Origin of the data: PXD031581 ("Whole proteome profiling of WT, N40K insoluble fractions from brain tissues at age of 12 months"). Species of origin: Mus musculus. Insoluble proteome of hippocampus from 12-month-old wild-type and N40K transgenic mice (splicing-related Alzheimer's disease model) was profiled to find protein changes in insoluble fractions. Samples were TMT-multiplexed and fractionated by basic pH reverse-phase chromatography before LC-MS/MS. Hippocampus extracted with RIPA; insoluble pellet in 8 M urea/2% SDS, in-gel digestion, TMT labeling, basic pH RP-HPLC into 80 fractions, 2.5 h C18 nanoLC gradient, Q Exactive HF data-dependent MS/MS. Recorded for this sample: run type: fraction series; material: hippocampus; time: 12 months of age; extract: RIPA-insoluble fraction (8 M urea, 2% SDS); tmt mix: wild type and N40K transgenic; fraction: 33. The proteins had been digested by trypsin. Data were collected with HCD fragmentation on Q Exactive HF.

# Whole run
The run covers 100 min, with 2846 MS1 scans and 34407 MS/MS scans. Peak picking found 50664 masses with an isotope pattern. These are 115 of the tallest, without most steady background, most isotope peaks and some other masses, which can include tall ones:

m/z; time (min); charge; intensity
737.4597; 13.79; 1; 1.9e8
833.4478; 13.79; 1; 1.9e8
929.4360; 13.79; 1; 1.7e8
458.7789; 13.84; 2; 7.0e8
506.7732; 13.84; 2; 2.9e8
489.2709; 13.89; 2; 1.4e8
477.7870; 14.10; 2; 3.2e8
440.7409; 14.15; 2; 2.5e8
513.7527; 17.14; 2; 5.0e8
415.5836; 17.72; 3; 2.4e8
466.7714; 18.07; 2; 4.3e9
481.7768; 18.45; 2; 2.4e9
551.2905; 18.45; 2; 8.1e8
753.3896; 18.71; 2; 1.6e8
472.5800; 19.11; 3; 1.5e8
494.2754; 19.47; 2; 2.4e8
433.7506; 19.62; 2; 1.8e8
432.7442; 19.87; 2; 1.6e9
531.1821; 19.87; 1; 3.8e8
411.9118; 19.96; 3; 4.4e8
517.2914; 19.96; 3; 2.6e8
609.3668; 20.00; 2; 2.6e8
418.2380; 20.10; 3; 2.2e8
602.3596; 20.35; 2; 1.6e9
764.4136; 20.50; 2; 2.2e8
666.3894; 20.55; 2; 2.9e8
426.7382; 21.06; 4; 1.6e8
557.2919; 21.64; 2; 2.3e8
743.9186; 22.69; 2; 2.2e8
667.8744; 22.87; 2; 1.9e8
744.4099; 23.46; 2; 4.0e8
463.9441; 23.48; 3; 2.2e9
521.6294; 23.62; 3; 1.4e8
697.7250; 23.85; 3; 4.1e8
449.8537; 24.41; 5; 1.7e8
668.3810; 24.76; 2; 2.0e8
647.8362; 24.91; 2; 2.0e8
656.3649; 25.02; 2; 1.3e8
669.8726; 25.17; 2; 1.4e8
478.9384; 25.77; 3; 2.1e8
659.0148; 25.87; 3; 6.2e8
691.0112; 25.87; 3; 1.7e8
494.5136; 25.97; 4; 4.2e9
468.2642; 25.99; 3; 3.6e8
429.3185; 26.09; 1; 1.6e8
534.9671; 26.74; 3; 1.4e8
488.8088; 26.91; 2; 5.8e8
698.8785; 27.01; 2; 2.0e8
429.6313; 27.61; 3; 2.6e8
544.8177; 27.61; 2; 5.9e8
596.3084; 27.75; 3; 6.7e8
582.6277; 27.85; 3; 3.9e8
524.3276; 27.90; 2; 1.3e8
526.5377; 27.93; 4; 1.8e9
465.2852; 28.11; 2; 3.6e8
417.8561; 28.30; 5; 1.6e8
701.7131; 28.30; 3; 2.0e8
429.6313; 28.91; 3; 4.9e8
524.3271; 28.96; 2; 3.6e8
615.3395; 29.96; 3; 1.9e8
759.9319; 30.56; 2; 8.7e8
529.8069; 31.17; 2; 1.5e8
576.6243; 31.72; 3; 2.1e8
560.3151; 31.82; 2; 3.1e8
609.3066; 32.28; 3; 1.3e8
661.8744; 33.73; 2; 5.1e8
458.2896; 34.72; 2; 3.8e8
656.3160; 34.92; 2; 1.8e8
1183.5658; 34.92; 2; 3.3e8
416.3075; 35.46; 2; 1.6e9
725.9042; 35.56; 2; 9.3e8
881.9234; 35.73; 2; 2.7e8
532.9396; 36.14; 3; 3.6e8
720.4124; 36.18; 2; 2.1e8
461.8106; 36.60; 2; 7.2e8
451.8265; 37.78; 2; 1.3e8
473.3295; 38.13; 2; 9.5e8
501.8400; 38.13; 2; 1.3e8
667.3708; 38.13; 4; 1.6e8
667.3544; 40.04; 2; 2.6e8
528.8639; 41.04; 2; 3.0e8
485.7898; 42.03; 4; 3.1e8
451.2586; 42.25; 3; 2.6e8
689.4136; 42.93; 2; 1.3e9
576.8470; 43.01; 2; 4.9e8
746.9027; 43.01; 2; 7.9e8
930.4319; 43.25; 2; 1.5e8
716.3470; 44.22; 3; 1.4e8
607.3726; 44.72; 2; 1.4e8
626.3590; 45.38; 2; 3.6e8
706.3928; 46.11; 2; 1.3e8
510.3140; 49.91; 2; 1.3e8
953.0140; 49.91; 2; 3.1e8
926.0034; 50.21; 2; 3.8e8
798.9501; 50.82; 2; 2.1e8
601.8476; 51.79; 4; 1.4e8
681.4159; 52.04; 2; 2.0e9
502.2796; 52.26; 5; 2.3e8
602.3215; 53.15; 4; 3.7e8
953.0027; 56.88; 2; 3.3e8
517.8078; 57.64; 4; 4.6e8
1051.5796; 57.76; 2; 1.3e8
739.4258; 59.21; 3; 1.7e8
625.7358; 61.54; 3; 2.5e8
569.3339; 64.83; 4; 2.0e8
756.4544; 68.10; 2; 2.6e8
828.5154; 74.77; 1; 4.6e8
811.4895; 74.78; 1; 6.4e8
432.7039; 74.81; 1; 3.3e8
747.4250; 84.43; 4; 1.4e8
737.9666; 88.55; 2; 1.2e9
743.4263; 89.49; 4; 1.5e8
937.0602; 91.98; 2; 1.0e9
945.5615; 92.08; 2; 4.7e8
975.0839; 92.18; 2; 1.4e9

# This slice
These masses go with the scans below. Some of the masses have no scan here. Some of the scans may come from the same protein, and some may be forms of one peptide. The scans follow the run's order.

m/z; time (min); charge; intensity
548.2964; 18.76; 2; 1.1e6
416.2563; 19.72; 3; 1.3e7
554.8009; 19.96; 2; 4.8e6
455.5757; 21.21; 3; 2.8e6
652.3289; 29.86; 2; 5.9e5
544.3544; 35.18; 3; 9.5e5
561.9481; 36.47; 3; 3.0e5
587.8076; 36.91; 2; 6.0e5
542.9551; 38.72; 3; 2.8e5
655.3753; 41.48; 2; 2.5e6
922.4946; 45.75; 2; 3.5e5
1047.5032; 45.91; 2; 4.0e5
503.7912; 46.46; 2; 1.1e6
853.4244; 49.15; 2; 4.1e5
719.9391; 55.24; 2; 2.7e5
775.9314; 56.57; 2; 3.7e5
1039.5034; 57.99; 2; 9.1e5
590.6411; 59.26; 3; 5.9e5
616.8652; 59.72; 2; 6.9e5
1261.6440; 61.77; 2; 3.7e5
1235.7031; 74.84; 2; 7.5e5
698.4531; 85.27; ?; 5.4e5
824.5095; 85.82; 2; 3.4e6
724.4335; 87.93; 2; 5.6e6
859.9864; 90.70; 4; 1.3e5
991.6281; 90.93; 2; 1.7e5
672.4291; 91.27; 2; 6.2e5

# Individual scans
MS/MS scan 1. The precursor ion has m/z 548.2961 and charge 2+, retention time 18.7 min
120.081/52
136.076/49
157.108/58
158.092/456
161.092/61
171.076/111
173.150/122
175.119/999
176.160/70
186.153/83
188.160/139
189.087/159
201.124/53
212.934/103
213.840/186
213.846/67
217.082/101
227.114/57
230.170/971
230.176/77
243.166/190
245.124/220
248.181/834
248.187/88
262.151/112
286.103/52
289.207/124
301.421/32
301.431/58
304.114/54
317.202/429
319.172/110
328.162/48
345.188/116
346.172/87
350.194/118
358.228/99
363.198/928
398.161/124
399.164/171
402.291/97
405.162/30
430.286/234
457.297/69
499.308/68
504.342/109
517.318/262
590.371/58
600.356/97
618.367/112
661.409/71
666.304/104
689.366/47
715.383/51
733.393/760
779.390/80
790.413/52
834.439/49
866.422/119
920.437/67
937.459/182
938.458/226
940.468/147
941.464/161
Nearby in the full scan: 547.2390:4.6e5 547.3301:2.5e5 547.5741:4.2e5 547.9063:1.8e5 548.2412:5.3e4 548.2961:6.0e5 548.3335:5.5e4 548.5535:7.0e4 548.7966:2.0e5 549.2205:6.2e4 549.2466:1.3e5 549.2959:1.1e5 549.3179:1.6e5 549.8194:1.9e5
Peptide candidates:
  (tmt)-SLSTDTSR | 99%
From: Testis-expressed protein 2 (Tex2, Q6ZPJ0)
Identified fragments:
157.108 y1-18
158.092 y1-17
161.092 int ST-28
171.076 int ST-18
175.119 y1
189.087 int ST
201.124 int LS
217.082 int TD
230.170 intact tag
245.124 y2-17
262.151 y2
286.103 int STD-18
289.207 a1
304.114 int STD
317.202 b1
345.188 y3-18
346.172 y3-17
363.198 y3
402.291 a2
405.162 int STDT
430.286 b2
499.308 b3-18
517.318 b3
590.371 a4
600.356 b4-18
618.367 b4
666.304 y6
715.383 b5-18
733.393 b5
779.390 y7
834.439 b6

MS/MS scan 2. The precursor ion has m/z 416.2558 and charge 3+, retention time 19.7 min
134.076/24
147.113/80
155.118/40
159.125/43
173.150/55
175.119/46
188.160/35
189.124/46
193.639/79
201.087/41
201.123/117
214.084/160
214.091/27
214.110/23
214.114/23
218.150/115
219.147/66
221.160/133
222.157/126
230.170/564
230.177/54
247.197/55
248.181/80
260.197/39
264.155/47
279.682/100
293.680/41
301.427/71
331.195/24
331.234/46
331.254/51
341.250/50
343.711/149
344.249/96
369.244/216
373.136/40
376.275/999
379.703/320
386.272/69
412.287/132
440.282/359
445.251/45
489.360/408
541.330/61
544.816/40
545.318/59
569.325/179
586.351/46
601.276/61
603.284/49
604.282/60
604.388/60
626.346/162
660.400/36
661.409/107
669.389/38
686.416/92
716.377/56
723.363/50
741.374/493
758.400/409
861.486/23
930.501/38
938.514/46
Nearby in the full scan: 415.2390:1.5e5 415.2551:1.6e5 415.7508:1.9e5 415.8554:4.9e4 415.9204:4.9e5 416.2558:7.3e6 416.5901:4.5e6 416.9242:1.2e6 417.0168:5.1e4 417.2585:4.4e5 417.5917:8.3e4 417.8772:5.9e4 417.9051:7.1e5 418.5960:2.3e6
Peptide candidates:
  (tmt)-RAEGDIK(tmt) | 95%
From: Alpha-tubulin N-acetyltransferase 1 (Atat1, Q8K341)
Identified fragments:
193.639 b1(2+)
201.087 int AE
230.170 intact tag
264.155 y5(3+)
293.680 b3(2+)
373.136 int AEGD
376.275 y1
379.703 b5(2+)
386.272 b1
440.282 b2-17
489.360 y2
569.325 b3-17
586.351 b3
604.388 y3
626.346 b4-17
661.409 y4
741.374 b5-17
758.400 b5
861.486 y6

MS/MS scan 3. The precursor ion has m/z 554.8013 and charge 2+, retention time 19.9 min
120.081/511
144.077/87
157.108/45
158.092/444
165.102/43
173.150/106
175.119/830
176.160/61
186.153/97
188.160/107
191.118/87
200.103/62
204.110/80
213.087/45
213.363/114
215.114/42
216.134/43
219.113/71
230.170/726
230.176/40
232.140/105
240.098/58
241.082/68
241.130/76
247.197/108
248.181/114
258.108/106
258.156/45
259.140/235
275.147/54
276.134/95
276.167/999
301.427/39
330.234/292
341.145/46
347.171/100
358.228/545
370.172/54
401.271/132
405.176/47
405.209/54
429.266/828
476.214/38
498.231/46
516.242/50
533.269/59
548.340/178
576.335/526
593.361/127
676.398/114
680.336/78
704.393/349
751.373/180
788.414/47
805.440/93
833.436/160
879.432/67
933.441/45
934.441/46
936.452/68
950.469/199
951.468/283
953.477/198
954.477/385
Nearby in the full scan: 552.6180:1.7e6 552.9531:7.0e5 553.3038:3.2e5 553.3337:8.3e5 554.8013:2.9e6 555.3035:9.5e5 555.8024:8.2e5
Peptide candidates:
  (tmt)-QAFQETR | 99%
From: Adenylate cyclase type 5 (Adcy5, P84309) (or a close relative)
Identified fragments:
120.081 F immonium
157.108 y1-18
158.092 y1-17
175.119 y1
191.118 int AF-28
219.113 int AF
230.170 intact tag
240.098 int QE-18
258.108 int QE
258.156 y2-18
259.140 y2-17
276.134 int FQ
276.167 y2
330.234 a1
347.171 int AFQ
358.228 b1
401.271 a2
405.176 int FQE
405.209 y3
429.266 b2
476.214 int AFQE
516.242 y4-17
533.269 y4
548.340 a3
576.335 b3
676.398 a4
680.336 y5
704.393 b4
751.373 y6
805.440 a5
833.436 b5

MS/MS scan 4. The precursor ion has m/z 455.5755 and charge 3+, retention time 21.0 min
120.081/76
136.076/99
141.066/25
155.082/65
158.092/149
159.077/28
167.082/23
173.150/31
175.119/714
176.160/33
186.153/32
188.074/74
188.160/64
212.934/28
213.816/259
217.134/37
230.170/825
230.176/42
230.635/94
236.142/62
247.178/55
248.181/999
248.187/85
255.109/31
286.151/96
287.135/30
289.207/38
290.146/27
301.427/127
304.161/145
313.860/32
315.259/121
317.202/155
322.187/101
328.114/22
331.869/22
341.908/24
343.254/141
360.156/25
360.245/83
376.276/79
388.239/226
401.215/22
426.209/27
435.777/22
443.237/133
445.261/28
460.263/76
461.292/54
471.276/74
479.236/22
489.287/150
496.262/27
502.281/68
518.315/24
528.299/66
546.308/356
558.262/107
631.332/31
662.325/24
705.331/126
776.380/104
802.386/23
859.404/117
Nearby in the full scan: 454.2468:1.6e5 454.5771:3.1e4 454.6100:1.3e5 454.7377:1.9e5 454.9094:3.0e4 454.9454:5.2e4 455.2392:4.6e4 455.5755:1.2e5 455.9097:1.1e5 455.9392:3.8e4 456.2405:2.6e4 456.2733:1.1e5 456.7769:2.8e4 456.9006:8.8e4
Peptide candidates:
  (tmt)-SATGPFDRER | 99%
From: Tropomodulin-3 (Tmod3, Q9JHJ0)
Identified fragments:
120.081 F immonium
141.066 int TG-18
155.082 int GP
158.092 y1-17
159.077 int TG
175.119 y1
230.170 intact tag
230.635 y3(2+)
286.151 y2-18
287.135 y2-17
289.207 a1
304.161 y2
317.202 b1
360.156 int PFD
360.245 a2
388.239 b2
443.237 y3-17
460.263 y3
461.292 a3
471.276 b3-18
489.287 b3
518.315 a4
528.299 b4-18
546.308 b4
558.262 y4-17
705.331 y5-17
802.386 y6-17
859.404 y7-17

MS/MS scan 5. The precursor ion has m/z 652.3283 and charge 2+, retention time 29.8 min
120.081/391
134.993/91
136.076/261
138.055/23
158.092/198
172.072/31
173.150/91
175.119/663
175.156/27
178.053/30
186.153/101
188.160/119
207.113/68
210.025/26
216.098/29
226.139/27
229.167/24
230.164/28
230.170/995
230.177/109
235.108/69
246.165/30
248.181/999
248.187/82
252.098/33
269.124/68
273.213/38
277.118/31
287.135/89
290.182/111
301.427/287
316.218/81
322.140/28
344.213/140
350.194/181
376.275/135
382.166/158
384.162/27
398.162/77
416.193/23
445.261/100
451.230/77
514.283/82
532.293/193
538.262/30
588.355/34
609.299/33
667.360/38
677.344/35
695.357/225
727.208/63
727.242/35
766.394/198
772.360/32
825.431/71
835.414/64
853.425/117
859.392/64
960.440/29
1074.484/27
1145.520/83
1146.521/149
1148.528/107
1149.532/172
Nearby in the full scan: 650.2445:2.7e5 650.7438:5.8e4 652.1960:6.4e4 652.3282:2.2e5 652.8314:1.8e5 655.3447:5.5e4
Peptide candidates:
  (tmt)-NTSYASFER | 99%
From: Death-associated protein kinase 3 (Dapk3, O54784)
Identified fragments:
120.081 F immonium
136.076 Y immonium
158.092 y1-17
175.119 y1
230.170 intact tag
287.135 y2-17
316.218 a1
322.140 int SYA
344.213 b1
445.261 b2
451.230 y3
514.283 b3-18
532.293 b3
538.262 y4
609.299 y5
667.360 a4
677.344 b4-18
695.357 b4
766.394 b5
772.360 y6
825.431 a6
835.414 b6-18
853.425 b6
859.392 y7
960.440 y8

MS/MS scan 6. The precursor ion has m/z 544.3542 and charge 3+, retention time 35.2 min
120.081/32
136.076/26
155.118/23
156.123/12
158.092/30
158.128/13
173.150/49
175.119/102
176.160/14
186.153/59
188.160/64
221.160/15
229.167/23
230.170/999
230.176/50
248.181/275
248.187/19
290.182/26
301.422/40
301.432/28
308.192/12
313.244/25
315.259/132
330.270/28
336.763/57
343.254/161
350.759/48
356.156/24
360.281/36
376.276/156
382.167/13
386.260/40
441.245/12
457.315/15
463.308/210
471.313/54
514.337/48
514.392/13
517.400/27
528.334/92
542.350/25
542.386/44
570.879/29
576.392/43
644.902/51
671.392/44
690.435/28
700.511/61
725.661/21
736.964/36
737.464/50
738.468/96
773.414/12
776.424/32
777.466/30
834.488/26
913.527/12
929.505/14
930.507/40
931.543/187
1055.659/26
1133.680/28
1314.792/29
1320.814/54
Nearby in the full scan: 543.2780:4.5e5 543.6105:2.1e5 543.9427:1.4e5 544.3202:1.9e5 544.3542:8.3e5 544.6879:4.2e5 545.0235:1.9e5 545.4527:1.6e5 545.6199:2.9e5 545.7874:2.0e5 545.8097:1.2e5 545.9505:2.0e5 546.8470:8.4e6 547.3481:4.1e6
Peptide candidates:
  (tmt)-IK(tmt)PGSNISK(tmt) | 99%
From: Putative helicase MOV-10 (Mov10, P23249)
Identified fragments:
230.170 intact tag
315.259 a1
343.254 b1
350.759 b2(2+)
356.156 int PGSN
376.276 y1
463.308 y2
471.313 b5(2+)
528.334 b6(2+)
576.392 y3
644.902 y8(2+)
690.435 y4
700.511 b2
777.466 y5
834.488 y6
913.527 y7-18
931.543 y7
1055.659 b6

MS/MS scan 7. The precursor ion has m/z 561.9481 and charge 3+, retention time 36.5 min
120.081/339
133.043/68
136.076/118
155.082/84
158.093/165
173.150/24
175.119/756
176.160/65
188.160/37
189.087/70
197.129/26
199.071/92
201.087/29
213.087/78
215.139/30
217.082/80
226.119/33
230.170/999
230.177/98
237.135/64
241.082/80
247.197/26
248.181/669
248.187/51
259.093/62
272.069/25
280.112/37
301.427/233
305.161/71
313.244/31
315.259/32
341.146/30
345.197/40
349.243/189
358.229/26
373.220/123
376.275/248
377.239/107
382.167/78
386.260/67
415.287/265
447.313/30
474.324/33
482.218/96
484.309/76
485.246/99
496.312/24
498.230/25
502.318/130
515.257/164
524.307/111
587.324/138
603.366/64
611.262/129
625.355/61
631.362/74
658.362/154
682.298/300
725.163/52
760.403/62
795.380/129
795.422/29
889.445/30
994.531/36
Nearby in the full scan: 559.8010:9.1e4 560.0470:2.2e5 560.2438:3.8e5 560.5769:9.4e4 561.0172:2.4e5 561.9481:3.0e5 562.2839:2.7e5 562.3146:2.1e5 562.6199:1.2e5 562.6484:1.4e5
Peptide candidates:
  GK(tmt)SEEELAEC(cam)FR | 99%
From: Troponin C, skeletal muscle (Tnnc2, P20801)
Identified fragments:
120.081 F immonium
133.043 C(cam) immonium
158.093 y1-17
175.119 y1
230.170 intact tag
305.161 y2-17
415.287 b2
474.324 a3
482.218 y3
484.309 b3-18
502.318 b3
603.366 a4
611.262 y4
631.362 b4
682.298 y5
760.403 b5
795.380 y6
889.445 b6

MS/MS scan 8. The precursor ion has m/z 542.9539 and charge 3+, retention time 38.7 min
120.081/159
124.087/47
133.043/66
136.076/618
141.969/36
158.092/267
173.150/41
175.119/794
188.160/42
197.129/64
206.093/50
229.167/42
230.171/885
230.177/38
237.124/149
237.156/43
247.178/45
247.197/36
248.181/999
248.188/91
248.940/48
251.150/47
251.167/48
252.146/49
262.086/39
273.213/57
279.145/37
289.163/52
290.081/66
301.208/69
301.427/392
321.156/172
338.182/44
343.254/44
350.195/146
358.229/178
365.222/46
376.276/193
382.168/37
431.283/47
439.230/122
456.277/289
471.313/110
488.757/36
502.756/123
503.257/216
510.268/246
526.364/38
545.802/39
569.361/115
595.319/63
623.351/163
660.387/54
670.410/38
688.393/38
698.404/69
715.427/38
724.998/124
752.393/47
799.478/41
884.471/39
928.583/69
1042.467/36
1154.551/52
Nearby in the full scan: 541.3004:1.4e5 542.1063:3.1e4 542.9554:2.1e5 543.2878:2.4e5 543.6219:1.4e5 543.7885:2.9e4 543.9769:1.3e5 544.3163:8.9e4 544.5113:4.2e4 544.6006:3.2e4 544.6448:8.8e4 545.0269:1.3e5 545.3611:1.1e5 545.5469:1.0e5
Peptide candidates:
  (tmt)-SRLEC(cam)EIATYR | 99%
From: Keratin, type I cytoskeletal 39 (Krt39, Q6IFX4) (or a close relative), a common contaminant
Identified fragments:
133.043 C(cam) immonium
136.076 Y immonium
158.092 y1-17
175.119 y1
230.171 intact tag
237.156 b2(2+)
321.156 y2-17
338.182 y2
439.230 y3
456.277 b2-17
502.756 b6(2+)
510.268 y4
569.361 b3-17
623.351 y5
698.404 b4-17
715.427 b4
752.393 y6
1154.551 y9

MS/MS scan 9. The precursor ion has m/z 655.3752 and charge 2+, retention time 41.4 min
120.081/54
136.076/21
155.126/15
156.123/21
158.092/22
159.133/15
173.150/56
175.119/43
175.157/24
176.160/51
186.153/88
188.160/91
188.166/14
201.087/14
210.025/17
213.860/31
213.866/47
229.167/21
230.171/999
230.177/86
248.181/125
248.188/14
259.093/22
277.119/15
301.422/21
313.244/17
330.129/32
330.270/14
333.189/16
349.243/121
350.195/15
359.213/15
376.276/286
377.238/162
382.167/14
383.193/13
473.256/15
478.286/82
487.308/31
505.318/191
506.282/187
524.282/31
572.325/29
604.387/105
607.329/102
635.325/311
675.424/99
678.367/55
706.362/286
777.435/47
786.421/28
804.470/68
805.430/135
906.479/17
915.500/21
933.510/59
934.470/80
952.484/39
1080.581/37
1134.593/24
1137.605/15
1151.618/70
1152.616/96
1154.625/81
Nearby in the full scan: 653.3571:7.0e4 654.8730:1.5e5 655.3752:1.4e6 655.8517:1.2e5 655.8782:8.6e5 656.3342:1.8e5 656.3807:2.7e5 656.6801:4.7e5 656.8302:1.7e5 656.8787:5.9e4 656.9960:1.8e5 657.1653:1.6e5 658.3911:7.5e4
Peptide candidates:
  (tmt)-FEEAVEK(tmt) | 99%
From: Coatomer subunit alpha (Copa, Q8CIE6)
Identified fragments:
120.081 F immonium
201.087 int EA
230.171 intact tag
259.093 int EE
330.129 int EEA
349.243 a1
376.276 y1
377.238 b1
478.286 a2
487.308 y2-18
505.318 y2
506.282 b2
604.387 y3
607.329 a3
635.325 b3
675.424 y4
678.367 a4
706.362 b4
777.435 a5
804.470 y5
805.430 b5
906.479 a6
915.500 y6-18
933.510 y6
934.470 b6

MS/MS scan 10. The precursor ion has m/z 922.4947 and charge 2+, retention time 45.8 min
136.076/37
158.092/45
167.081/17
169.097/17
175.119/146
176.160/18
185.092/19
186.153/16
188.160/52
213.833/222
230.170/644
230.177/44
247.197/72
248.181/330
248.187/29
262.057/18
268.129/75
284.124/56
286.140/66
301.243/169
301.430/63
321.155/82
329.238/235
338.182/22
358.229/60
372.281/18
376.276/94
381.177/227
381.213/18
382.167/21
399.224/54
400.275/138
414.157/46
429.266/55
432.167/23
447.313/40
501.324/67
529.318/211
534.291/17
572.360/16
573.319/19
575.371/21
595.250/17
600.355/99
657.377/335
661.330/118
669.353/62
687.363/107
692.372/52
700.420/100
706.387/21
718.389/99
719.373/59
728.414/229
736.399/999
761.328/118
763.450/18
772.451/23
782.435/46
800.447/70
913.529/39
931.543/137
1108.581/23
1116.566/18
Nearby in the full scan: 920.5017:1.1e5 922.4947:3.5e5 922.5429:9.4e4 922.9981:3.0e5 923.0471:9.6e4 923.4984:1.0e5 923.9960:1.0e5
Peptide candidates:
  (tmt)-VAEAGAPPADPSTLYR | 99%
From: Reticulon-4 receptor-like 2 (Rtn4rl2, Q7M6Z0)
Identified fragments:
136.076 Y immonium
158.092 y1-17
167.081 int PS-18
169.097 int AP
175.119 y1
185.092 int PS
230.170 intact tag
268.129 int PST-18
284.124 int PAD
286.140 int PST
301.243 a1
321.155 y2-17
329.238 b1
338.182 y2
372.281 a2
381.177 int PPAD
399.224 int PSTL
400.275 b2
501.324 a3
529.318 b3
572.360 a4
600.355 b4
657.377 b5
700.420 a6
718.389 y6-18
719.373 y6-17
728.414 b6
736.399 y6
1108.581 b10
1116.566 y10

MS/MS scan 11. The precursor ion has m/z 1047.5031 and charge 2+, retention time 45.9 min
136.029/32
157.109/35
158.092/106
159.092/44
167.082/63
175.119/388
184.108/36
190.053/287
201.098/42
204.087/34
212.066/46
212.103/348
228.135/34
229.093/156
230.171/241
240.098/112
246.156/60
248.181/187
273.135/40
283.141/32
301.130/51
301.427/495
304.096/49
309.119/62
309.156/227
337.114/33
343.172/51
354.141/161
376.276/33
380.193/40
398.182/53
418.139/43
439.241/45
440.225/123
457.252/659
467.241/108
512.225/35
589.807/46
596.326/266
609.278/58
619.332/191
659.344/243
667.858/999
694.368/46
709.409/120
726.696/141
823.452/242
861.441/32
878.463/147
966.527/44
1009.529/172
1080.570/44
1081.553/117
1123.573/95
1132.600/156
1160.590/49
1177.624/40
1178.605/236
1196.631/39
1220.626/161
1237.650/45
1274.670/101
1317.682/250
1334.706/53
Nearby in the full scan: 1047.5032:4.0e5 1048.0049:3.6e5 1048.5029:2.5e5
Peptide candidates:
  (ac)-M(ox)NNLNDPPNWNIRPNAR | 99%
From: Coiled-coil domain-containing protein 127 (Ccdc127, Q3TC33)
Identified fragments:
157.109 y1-18
158.092 y1-17
159.092 W immonium
175.119 y1
184.108 int PN-28
190.053 b1
201.098 int NN-28
212.103 int PN
228.135 int NL
229.093 int NN
240.098 b2-64
246.156 y2
273.135 int NW-28
283.141 int PNA
301.130 int NW
304.096 b2
309.156 int PPN
343.172 y3-17
354.141 b3-64
398.182 int PNW
418.139 b3
439.241 y4-18
440.225 y4-17
457.252 y4
512.225 int PNWN
596.326 y5-17
609.278 int PPNWN
619.332 y10(2+)
659.344 y11-17(2+)
667.858 y11(2+)
709.409 y6-17
823.452 y7-17
1009.529 y8-17
1123.573 y9-17
1220.626 y10-17
1237.650 y10
1317.682 y11-17
1334.706 y11

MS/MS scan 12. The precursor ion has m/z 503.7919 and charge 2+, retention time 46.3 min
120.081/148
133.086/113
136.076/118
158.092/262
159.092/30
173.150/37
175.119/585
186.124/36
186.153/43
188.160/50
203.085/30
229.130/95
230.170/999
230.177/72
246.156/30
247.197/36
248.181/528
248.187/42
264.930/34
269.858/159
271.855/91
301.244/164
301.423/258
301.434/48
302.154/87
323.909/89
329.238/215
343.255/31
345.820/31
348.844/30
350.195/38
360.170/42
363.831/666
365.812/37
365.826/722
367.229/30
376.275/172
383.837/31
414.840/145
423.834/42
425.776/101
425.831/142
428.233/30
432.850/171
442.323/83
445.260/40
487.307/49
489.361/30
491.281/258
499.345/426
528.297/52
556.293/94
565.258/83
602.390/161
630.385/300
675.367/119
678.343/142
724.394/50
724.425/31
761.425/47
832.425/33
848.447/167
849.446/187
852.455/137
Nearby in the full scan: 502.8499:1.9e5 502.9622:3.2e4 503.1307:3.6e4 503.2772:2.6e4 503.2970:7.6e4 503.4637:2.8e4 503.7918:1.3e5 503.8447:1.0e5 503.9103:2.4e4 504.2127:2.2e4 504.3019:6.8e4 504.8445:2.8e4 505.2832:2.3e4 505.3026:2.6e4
Peptide candidates:
  (tmt)-VLGMMAR | 99%
From: CCR4-NOT transcription complex subunit 1 (Cnot1, Q6ZQ08)
Identified fragments:
158.092 y1-17
175.119 y1
229.130 y2-17
230.170 intact tag
246.156 y2
301.244 a1
302.154 int LGM
329.238 b1
360.170 y3-17
442.323 b2
499.345 b3
565.258 y5
602.390 a4
630.385 b4
678.343 y6
761.425 b5

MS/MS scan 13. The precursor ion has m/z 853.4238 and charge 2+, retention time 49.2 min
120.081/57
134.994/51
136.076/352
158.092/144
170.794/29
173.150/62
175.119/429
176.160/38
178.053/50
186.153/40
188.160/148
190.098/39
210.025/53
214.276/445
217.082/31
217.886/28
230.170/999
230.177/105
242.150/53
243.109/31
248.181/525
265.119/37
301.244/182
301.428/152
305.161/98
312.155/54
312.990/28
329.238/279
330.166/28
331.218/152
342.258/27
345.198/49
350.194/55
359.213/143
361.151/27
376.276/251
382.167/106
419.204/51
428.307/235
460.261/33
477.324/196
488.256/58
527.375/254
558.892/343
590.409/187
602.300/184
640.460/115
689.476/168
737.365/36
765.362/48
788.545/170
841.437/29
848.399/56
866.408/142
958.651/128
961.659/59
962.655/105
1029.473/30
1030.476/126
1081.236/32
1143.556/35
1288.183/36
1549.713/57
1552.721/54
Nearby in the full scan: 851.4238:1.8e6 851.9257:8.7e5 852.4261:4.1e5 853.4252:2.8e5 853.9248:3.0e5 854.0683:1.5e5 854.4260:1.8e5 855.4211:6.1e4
Peptide candidates:
  (tmt)-EENYTYIQNFR | 99%
From: Type II inositol 1,4,5-trisphosphate 5-phosphatase (Inpp5b, Q8K337)
Identified fragments:
120.081 F immonium
136.076 Y immonium
158.092 y1-17
175.119 y1
230.170 intact tag
305.161 y2-17
331.218 a1
359.213 b1
419.204 y3-17
460.261 a2
488.256 b2
602.300 b3
737.365 a4
765.362 b4
848.399 b5-18
866.408 b5
1029.473 b6

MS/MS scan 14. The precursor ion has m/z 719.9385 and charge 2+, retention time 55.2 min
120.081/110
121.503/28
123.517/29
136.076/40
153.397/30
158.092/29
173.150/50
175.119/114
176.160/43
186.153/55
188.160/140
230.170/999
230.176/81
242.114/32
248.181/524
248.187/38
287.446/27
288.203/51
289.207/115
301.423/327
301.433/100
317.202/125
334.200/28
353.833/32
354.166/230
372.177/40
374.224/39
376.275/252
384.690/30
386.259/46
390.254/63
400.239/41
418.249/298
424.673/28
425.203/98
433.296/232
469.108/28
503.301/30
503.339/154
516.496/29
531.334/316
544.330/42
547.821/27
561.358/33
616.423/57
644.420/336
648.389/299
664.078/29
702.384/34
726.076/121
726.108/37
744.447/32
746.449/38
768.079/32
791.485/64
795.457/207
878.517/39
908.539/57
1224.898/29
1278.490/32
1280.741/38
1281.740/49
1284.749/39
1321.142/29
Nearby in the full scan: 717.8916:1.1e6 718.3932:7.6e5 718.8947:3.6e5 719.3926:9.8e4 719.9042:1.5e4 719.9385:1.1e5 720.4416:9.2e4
Peptide candidates:
  (tmt)-STLLFSQGK(tmt) | 99%
From: General transcription factor IIIC, polypeptide 3 (Gtf3c3, Q3TMP1)
Identified fragments:
120.081 F immonium
230.170 intact tag
289.207 a1
317.202 b1
376.275 y1
390.254 a2
400.239 b2-18
418.249 b2
433.296 y2
503.339 a3
531.334 b3
544.330 y3-17
561.358 y3
616.423 a4
644.420 b4
648.389 y4
791.485 b5
795.457 y5
878.517 b6
908.539 y6

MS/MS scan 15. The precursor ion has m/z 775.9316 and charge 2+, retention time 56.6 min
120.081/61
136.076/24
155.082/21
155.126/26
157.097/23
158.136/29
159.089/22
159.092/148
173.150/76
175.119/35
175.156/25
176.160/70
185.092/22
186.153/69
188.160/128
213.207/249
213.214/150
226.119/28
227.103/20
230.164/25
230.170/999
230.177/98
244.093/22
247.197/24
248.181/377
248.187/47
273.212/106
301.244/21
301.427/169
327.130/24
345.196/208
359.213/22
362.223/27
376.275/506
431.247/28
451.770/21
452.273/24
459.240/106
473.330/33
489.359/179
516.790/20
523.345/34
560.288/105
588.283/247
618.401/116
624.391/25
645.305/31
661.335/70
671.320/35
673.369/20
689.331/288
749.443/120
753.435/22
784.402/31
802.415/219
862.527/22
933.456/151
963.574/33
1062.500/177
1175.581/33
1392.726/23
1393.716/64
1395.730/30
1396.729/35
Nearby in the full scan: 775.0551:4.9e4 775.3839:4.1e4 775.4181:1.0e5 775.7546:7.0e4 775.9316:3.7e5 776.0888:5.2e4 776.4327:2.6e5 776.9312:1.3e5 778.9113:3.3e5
Peptide candidates:
  (tmt)-DNETLMELK(tmt) | 99%
From: Tropomodulin-3 (Tmod3, Q9JHJ0)
Identified fragments:
230.170 intact tag
244.093 int NE
345.196 b1
376.275 y1
431.247 a2
459.240 b2
489.359 y2
560.288 a3
588.283 b3
618.401 y3
661.335 a4
671.320 b4-18
689.331 b4
749.443 y4
784.402 b5-18
802.415 b5
862.527 y5
933.456 b6
963.574 y6
1062.500 b7
1175.581 b8

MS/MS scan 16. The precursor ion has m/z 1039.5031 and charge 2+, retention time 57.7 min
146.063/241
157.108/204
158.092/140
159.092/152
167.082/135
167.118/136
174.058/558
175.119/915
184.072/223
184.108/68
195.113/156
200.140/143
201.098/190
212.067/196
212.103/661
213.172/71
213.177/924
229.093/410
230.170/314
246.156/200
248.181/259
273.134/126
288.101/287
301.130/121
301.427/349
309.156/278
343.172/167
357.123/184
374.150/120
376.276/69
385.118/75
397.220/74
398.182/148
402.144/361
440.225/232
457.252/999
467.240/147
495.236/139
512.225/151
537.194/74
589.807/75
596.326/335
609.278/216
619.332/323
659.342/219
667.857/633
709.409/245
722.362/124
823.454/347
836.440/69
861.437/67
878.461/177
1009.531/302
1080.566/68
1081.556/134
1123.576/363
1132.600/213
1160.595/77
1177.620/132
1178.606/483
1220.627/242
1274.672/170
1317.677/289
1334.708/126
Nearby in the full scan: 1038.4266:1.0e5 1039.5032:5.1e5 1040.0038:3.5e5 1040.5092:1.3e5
Compared with scan 11, this peptide measures about 16.00 Da lighter. Recurring here: scan 11's y1, y2, y4, y10(2+), y11 and y11(2+). Shifted by that mass: that scan's b1 to 174.058, b2 to 288.101, b3 to 402.144.
Peptide candidates:
  (ac)-MNNLNDPPNWNIRPNAR | 99%
From: Coiled-coil domain-containing protein 127 (Ccdc127, Q3TC33)
Identified fragments:
146.063 a1
157.108 y1-18
158.092 y1-17
159.092 W immonium
167.118 int PP-28
174.058 b1
175.119 y1
184.108 int PN-28
195.113 int PP
201.098 int NN-28
212.103 int PN
229.093 int NN
246.156 y2
273.134 int NW-28
288.101 b2
301.130 int NW
309.156 int PPN
343.172 y3-17
374.150 a3
385.118 b3-17
398.182 int PNW
402.144 b3
440.225 y4-17
457.252 y4
495.236 int PPNW
512.225 int PNWN
596.326 y5-17
609.278 int PPNWN
619.332 y10(2+)
659.342 y11-17(2+)
667.857 y11(2+)
709.409 y6-17
722.362 int PPNWNI
823.454 y7-17
1009.531 y8-17
1123.576 y9-17
1220.627 y10-17
1317.677 y11-17
1334.708 y11

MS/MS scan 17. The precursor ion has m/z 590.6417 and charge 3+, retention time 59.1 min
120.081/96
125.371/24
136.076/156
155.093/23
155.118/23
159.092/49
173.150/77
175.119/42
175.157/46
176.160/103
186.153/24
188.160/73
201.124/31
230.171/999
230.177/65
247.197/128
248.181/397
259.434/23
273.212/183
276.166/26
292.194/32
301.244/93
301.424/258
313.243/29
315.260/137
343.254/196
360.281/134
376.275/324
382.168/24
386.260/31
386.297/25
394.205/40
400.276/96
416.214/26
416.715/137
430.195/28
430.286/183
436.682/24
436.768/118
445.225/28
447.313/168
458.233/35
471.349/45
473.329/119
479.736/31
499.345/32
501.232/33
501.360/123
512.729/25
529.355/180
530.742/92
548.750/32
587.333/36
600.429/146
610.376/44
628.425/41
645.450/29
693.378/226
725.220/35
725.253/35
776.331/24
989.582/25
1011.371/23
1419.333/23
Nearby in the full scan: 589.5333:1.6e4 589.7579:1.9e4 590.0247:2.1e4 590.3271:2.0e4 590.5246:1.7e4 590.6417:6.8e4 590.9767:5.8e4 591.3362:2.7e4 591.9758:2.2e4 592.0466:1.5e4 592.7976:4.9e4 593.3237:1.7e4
Peptide candidates: no peptide assigned

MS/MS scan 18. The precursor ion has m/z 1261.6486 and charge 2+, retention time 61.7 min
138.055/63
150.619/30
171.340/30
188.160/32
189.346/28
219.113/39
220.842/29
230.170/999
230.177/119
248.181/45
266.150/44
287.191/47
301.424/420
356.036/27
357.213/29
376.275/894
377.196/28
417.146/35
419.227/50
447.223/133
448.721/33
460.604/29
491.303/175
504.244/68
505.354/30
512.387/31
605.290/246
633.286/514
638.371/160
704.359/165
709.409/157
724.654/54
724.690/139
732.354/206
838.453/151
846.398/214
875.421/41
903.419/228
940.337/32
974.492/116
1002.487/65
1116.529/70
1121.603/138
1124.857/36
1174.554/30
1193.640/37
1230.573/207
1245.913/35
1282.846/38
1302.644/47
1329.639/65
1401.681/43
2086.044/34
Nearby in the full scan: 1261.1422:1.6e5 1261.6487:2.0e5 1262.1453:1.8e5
Peptide candidates:
  (tmt)-GC(cam)GEVNGVNGGVAPSVEAFDK(tmt) picked at isotope +1 | 99%
From: Adenylyl cyclase-associated protein 2 (Cap2, Q9CYT6)
Identified fragments:
219.113 int AF
230.170 intact tag
287.191 b1
376.275 y1
419.227 a2
447.223 b2
491.303 y2
504.244 b3
605.290 a4
633.286 b4
638.371 y3
704.359 a5
709.409 y4
732.354 b5
838.453 y5
846.398 b6
875.421 a7
903.419 b7
974.492 a8
1002.487 b8
1116.529 b9
1121.603 y8
1230.573 b11
1329.639 b12

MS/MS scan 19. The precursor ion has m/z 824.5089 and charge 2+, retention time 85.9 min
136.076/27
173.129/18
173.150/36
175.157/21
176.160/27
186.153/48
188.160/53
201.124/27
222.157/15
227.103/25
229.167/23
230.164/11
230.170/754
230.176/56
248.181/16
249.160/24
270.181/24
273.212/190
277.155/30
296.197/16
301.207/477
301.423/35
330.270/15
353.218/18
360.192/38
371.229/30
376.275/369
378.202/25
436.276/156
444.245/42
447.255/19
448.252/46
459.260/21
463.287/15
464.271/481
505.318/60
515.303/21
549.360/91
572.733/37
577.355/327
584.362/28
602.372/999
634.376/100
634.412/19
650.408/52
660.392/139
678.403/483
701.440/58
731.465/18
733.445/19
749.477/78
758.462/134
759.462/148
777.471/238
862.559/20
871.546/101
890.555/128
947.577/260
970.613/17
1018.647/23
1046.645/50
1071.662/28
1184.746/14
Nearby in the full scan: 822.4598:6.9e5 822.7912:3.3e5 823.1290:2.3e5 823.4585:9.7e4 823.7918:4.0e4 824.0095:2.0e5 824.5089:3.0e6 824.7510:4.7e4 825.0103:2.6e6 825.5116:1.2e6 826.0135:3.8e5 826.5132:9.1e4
Peptide candidates:
  (tmt)-AYLTVLGVPEK(tmt) | 99%
From: Cell adhesion molecule 2 (Cadm2, Q8BLQ9)
Identified fragments:
136.076 Y immonium
173.129 int TV-28
201.124 int TV
227.103 int PE
230.170 intact tag
249.160 int YL-28
270.181 int VLG
273.212 a1
277.155 int YL
301.207 b1
360.192 int YLT-18
371.229 int TVLG
376.275 y1
378.202 int YLT
436.276 y6(2+)
464.271 b2
505.318 y2
549.360 a3
577.355 b3
584.362 y3-18
602.372 y3
650.408 a4
660.392 b4-18
678.403 b4
701.440 y4
749.477 a5
758.462 y5
759.462 b5-18
777.471 b5
862.559 a6
871.546 y6
890.555 b6
947.577 b7
970.613 y7
1018.647 a8
1046.645 b8
1071.662 y8
1184.746 y9

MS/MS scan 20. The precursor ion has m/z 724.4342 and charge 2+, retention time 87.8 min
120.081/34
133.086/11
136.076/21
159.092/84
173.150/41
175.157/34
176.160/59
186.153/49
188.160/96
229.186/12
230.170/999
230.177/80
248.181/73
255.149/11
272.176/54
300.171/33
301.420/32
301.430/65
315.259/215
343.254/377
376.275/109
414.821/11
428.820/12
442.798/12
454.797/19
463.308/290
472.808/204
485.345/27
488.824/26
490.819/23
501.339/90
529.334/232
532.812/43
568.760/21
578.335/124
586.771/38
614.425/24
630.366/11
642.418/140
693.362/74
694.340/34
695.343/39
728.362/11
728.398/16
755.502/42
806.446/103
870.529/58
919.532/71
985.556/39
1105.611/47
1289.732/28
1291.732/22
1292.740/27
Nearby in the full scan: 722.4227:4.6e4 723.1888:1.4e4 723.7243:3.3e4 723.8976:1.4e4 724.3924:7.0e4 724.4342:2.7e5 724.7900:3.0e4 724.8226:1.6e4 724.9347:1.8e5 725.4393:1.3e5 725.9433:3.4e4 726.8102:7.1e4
Peptide candidates:
  (tmt)-LWLLDDSK(tmt) | 99%
From: SH2/SH3 adapter protein Nck1 (Nck1, Q99M51) (or a close relative)
Identified fragments:
159.092 W immonium
230.170 intact tag
272.176 int WL-28
300.171 int WL
315.259 a1
343.254 b1
376.275 y1
463.308 y2
501.339 a2
529.334 b2
578.335 y3
614.425 a3
642.418 b3
693.362 y4
755.502 b4
806.446 y5
870.529 b5
919.532 y6
985.556 b6
1105.611 y7

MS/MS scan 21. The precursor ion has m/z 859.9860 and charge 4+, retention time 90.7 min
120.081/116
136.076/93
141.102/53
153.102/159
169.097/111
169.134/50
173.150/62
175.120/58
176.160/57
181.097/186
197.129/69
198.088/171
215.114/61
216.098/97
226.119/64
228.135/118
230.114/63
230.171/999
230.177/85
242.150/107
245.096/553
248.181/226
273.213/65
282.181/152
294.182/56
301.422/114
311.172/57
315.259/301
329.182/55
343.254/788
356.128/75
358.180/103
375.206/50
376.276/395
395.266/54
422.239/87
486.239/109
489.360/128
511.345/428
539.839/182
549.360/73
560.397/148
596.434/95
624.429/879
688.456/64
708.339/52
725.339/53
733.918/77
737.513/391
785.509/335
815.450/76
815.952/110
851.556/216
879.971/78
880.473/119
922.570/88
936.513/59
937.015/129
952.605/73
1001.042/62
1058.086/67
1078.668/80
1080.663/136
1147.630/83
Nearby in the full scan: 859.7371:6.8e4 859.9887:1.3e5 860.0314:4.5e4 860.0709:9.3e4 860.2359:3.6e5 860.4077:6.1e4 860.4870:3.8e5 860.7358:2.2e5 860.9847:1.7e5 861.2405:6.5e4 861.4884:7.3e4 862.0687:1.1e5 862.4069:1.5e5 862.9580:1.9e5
Peptide candidates:
  (tmt)-IPALLNTQPM(ox)LQLEYTATDRHPQALK(tmt) | 99%
From: Fatty acid synthase (Fasn, P19096)
Identified fragments:
136.076 Y immonium
141.102 int PA-28
169.097 int PA
198.088 int NT-18
216.098 int NT
226.119 int QP
228.135 int LN
230.114 int TQ
230.171 intact tag
242.150 int LQ
245.096 int PM(ox)
282.181 int PAL
311.172 int LNT-18
315.259 a1
329.182 int LNT
343.254 b1
358.180 int PM(ox)L
376.276 y1
395.266 int PALL
486.239 int QPM(ox)L
489.360 y2
511.345 b3
539.839 y7(2+)
560.397 y3
596.434 a4
624.429 b4
688.456 y4
733.918 y11(2+)
737.513 b5
785.509 y5
815.450 y12(2+)
815.952 y12(2+) iso1
851.556 b6
879.971 y13(2+)
880.473 y13(2+) iso1
922.570 y6
936.513 y14(2+)
937.015 y14(2+) iso1
952.605 b7
1078.668 y7
1080.663 b8

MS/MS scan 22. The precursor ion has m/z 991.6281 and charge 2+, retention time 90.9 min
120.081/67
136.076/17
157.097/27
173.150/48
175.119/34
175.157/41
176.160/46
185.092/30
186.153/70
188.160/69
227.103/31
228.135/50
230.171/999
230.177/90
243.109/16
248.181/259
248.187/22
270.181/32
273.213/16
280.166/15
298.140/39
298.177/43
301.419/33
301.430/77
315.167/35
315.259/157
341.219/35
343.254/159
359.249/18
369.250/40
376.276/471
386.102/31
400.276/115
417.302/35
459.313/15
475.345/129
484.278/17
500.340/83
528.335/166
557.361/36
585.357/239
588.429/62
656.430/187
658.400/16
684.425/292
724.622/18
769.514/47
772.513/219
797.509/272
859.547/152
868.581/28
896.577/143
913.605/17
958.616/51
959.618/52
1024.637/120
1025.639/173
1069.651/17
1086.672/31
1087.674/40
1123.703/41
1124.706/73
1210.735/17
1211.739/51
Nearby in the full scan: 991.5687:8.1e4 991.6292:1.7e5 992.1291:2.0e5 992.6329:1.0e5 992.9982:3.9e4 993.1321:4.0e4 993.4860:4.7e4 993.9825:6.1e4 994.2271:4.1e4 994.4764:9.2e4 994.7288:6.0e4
Peptide candidates:
  (tmt)-LGQGVLVQVSPSLVK(tmt) | 99%
From: Exosome complex component RRP4 (Exosc2, Q8VBV3)
Identified fragments:
157.097 int GV
185.092 int SP
228.135 int VQ
230.171 intact tag
243.109 int GQG
270.181 int GVL
280.166 int PSL-18
298.177 int PSL
315.167 int QVS
315.259 a1
341.219 int LVQ
343.254 b1
359.249 y1-17
369.250 int GVLV
376.276 y1
400.276 b2
475.345 y2
500.340 a3
528.335 b3
557.361 a4
585.357 b4
588.429 y3
656.430 a5
684.425 b5
769.514 a6
772.513 y5
797.509 b6
859.547 y6
868.581 a7
896.577 b7
958.616 y7
959.618 y7 iso1
1024.637 b8
1069.651 y8-17
1086.672 y8
1087.674 y8 iso1
1123.703 b9
1210.735 b10

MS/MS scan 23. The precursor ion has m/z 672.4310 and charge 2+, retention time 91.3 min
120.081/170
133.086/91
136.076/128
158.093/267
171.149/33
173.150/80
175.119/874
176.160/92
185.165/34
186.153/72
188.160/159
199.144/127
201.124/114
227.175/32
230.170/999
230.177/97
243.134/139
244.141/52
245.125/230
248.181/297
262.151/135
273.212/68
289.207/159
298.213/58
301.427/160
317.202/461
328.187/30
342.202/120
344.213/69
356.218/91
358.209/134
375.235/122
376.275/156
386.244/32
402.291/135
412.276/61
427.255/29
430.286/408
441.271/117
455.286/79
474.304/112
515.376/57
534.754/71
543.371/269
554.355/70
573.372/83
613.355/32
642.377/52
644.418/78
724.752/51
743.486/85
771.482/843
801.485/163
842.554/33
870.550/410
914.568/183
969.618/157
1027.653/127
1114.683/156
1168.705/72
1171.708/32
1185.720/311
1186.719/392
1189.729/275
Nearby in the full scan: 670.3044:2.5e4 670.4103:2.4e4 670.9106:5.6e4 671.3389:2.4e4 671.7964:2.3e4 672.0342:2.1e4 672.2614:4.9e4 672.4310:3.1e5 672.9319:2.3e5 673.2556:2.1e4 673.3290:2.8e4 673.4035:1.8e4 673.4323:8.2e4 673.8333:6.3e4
Peptide candidates:
  (tmt)-SLLEVVVLSR | 99%
From: CCR4-NOT transcription complex subunit 1 (Cnot1, Q6ZQ08)
Identified fragments:
158.093 y1-17
171.149 int VV-28
175.119 y1
199.144 int VV
201.124 int LS
227.175 int LL
230.170 intact tag
243.134 int LE
244.141 y2-18
245.125 y2-17
262.151 y2
289.207 a1
298.213 int VVV
317.202 b1
328.187 int EVV
342.202 int LEV
356.218 int LLE
358.209 y3-17
375.235 y3
402.291 a2
412.276 b2-18
427.255 int EVVV
430.286 b2
441.271 int LEVV
455.286 int LLEV
474.304 y4
515.376 a3
543.371 b3
573.372 y5
743.486 a5
771.482 b5
801.485 y7
842.554 a6
870.550 b6
914.568 y8
969.618 b7
1027.653 y9

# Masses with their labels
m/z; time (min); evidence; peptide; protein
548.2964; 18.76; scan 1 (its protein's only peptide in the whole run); (tmt)-SLSTDTSR; Tex2 (rests on one peptide)
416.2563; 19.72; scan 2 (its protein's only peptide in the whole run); (tmt)-RAEGDIK(tmt); Atat1 (rests on one peptide)
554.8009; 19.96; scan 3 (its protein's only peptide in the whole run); (tmt)-QAFQETR; Adcy5 (or a close relative) (rests on one peptide)
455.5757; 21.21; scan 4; (tmt)-SATGPFDRER; Tmod3
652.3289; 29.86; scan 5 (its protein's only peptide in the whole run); (tmt)-NTSYASFER; Dapk3 (rests on one peptide)
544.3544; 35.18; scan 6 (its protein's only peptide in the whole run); (tmt)-IK(tmt)PGSNISK(tmt); Mov10 (rests on one peptide)
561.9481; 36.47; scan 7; GK(tmt)SEEELAEC(cam)FR; Tnnc2
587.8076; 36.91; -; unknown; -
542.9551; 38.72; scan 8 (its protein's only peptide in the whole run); (tmt)-SRLEC(cam)EIATYR; Krt39 (or a close relative), a contaminant (rests on one peptide)
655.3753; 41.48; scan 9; (tmt)-FEEAVEK(tmt); Copa
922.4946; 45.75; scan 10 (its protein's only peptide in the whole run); (tmt)-VAEAGAPPADPSTLYR; Rtn4rl2 (rests on one peptide)
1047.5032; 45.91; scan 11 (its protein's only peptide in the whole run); (ac)-M(ox)NNLNDPPNWNIRPNAR; Ccdc127 (rests on one peptide)
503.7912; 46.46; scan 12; (tmt)-VLGMMAR; Cnot1
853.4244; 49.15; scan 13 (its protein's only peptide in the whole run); (tmt)-EENYTYIQNFR; Inpp5b (rests on one peptide)
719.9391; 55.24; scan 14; (tmt)-STLLFSQGK(tmt); Gtf3c3
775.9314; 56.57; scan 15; (tmt)-DNETLMELK(tmt); Tmod3
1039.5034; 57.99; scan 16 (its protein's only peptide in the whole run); (ac)-MNNLNDPPNWNIRPNAR; Ccdc127 (rests on one peptide)
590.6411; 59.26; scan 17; unknown; -
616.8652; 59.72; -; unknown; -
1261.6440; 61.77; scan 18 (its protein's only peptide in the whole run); (tmt)-GC(cam)GEVNGVNGGVAPSVEAFDK(tmt) picked at isotope +1; Cap2 (rests on one peptide)
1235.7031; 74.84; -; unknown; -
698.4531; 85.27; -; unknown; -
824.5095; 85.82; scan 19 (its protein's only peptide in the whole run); (tmt)-AYLTVLGVPEK(tmt); Cadm2 (rests on one peptide)
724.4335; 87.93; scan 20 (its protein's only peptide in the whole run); (tmt)-LWLLDDSK(tmt); Nck1 (or a close relative) (rests on one peptide)
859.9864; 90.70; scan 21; (tmt)-IPALLNTQPM(ox)LQLEYTATDRHPQALK(tmt); Fasn
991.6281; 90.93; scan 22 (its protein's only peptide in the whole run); (tmt)-LGQGVLVQVSPSLVK(tmt); Exosc2 (rests on one peptide)
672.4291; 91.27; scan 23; (tmt)-SLLEVVVLSR; Cnot1

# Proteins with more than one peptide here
- Scans 4 and 15: 2 peptides of Tropomodulin-3 (Tmod3, Q9JHJ0). These scans cover residues 59-68 and 281-289 of its 352 residues.
- Scans 12 and 23: 2 peptides of CCR4-NOT transcription complex subunit 1 (Cnot1, Q6ZQ08). These scans cover residues 293-299 and 1640-1649 of its 2375 residues.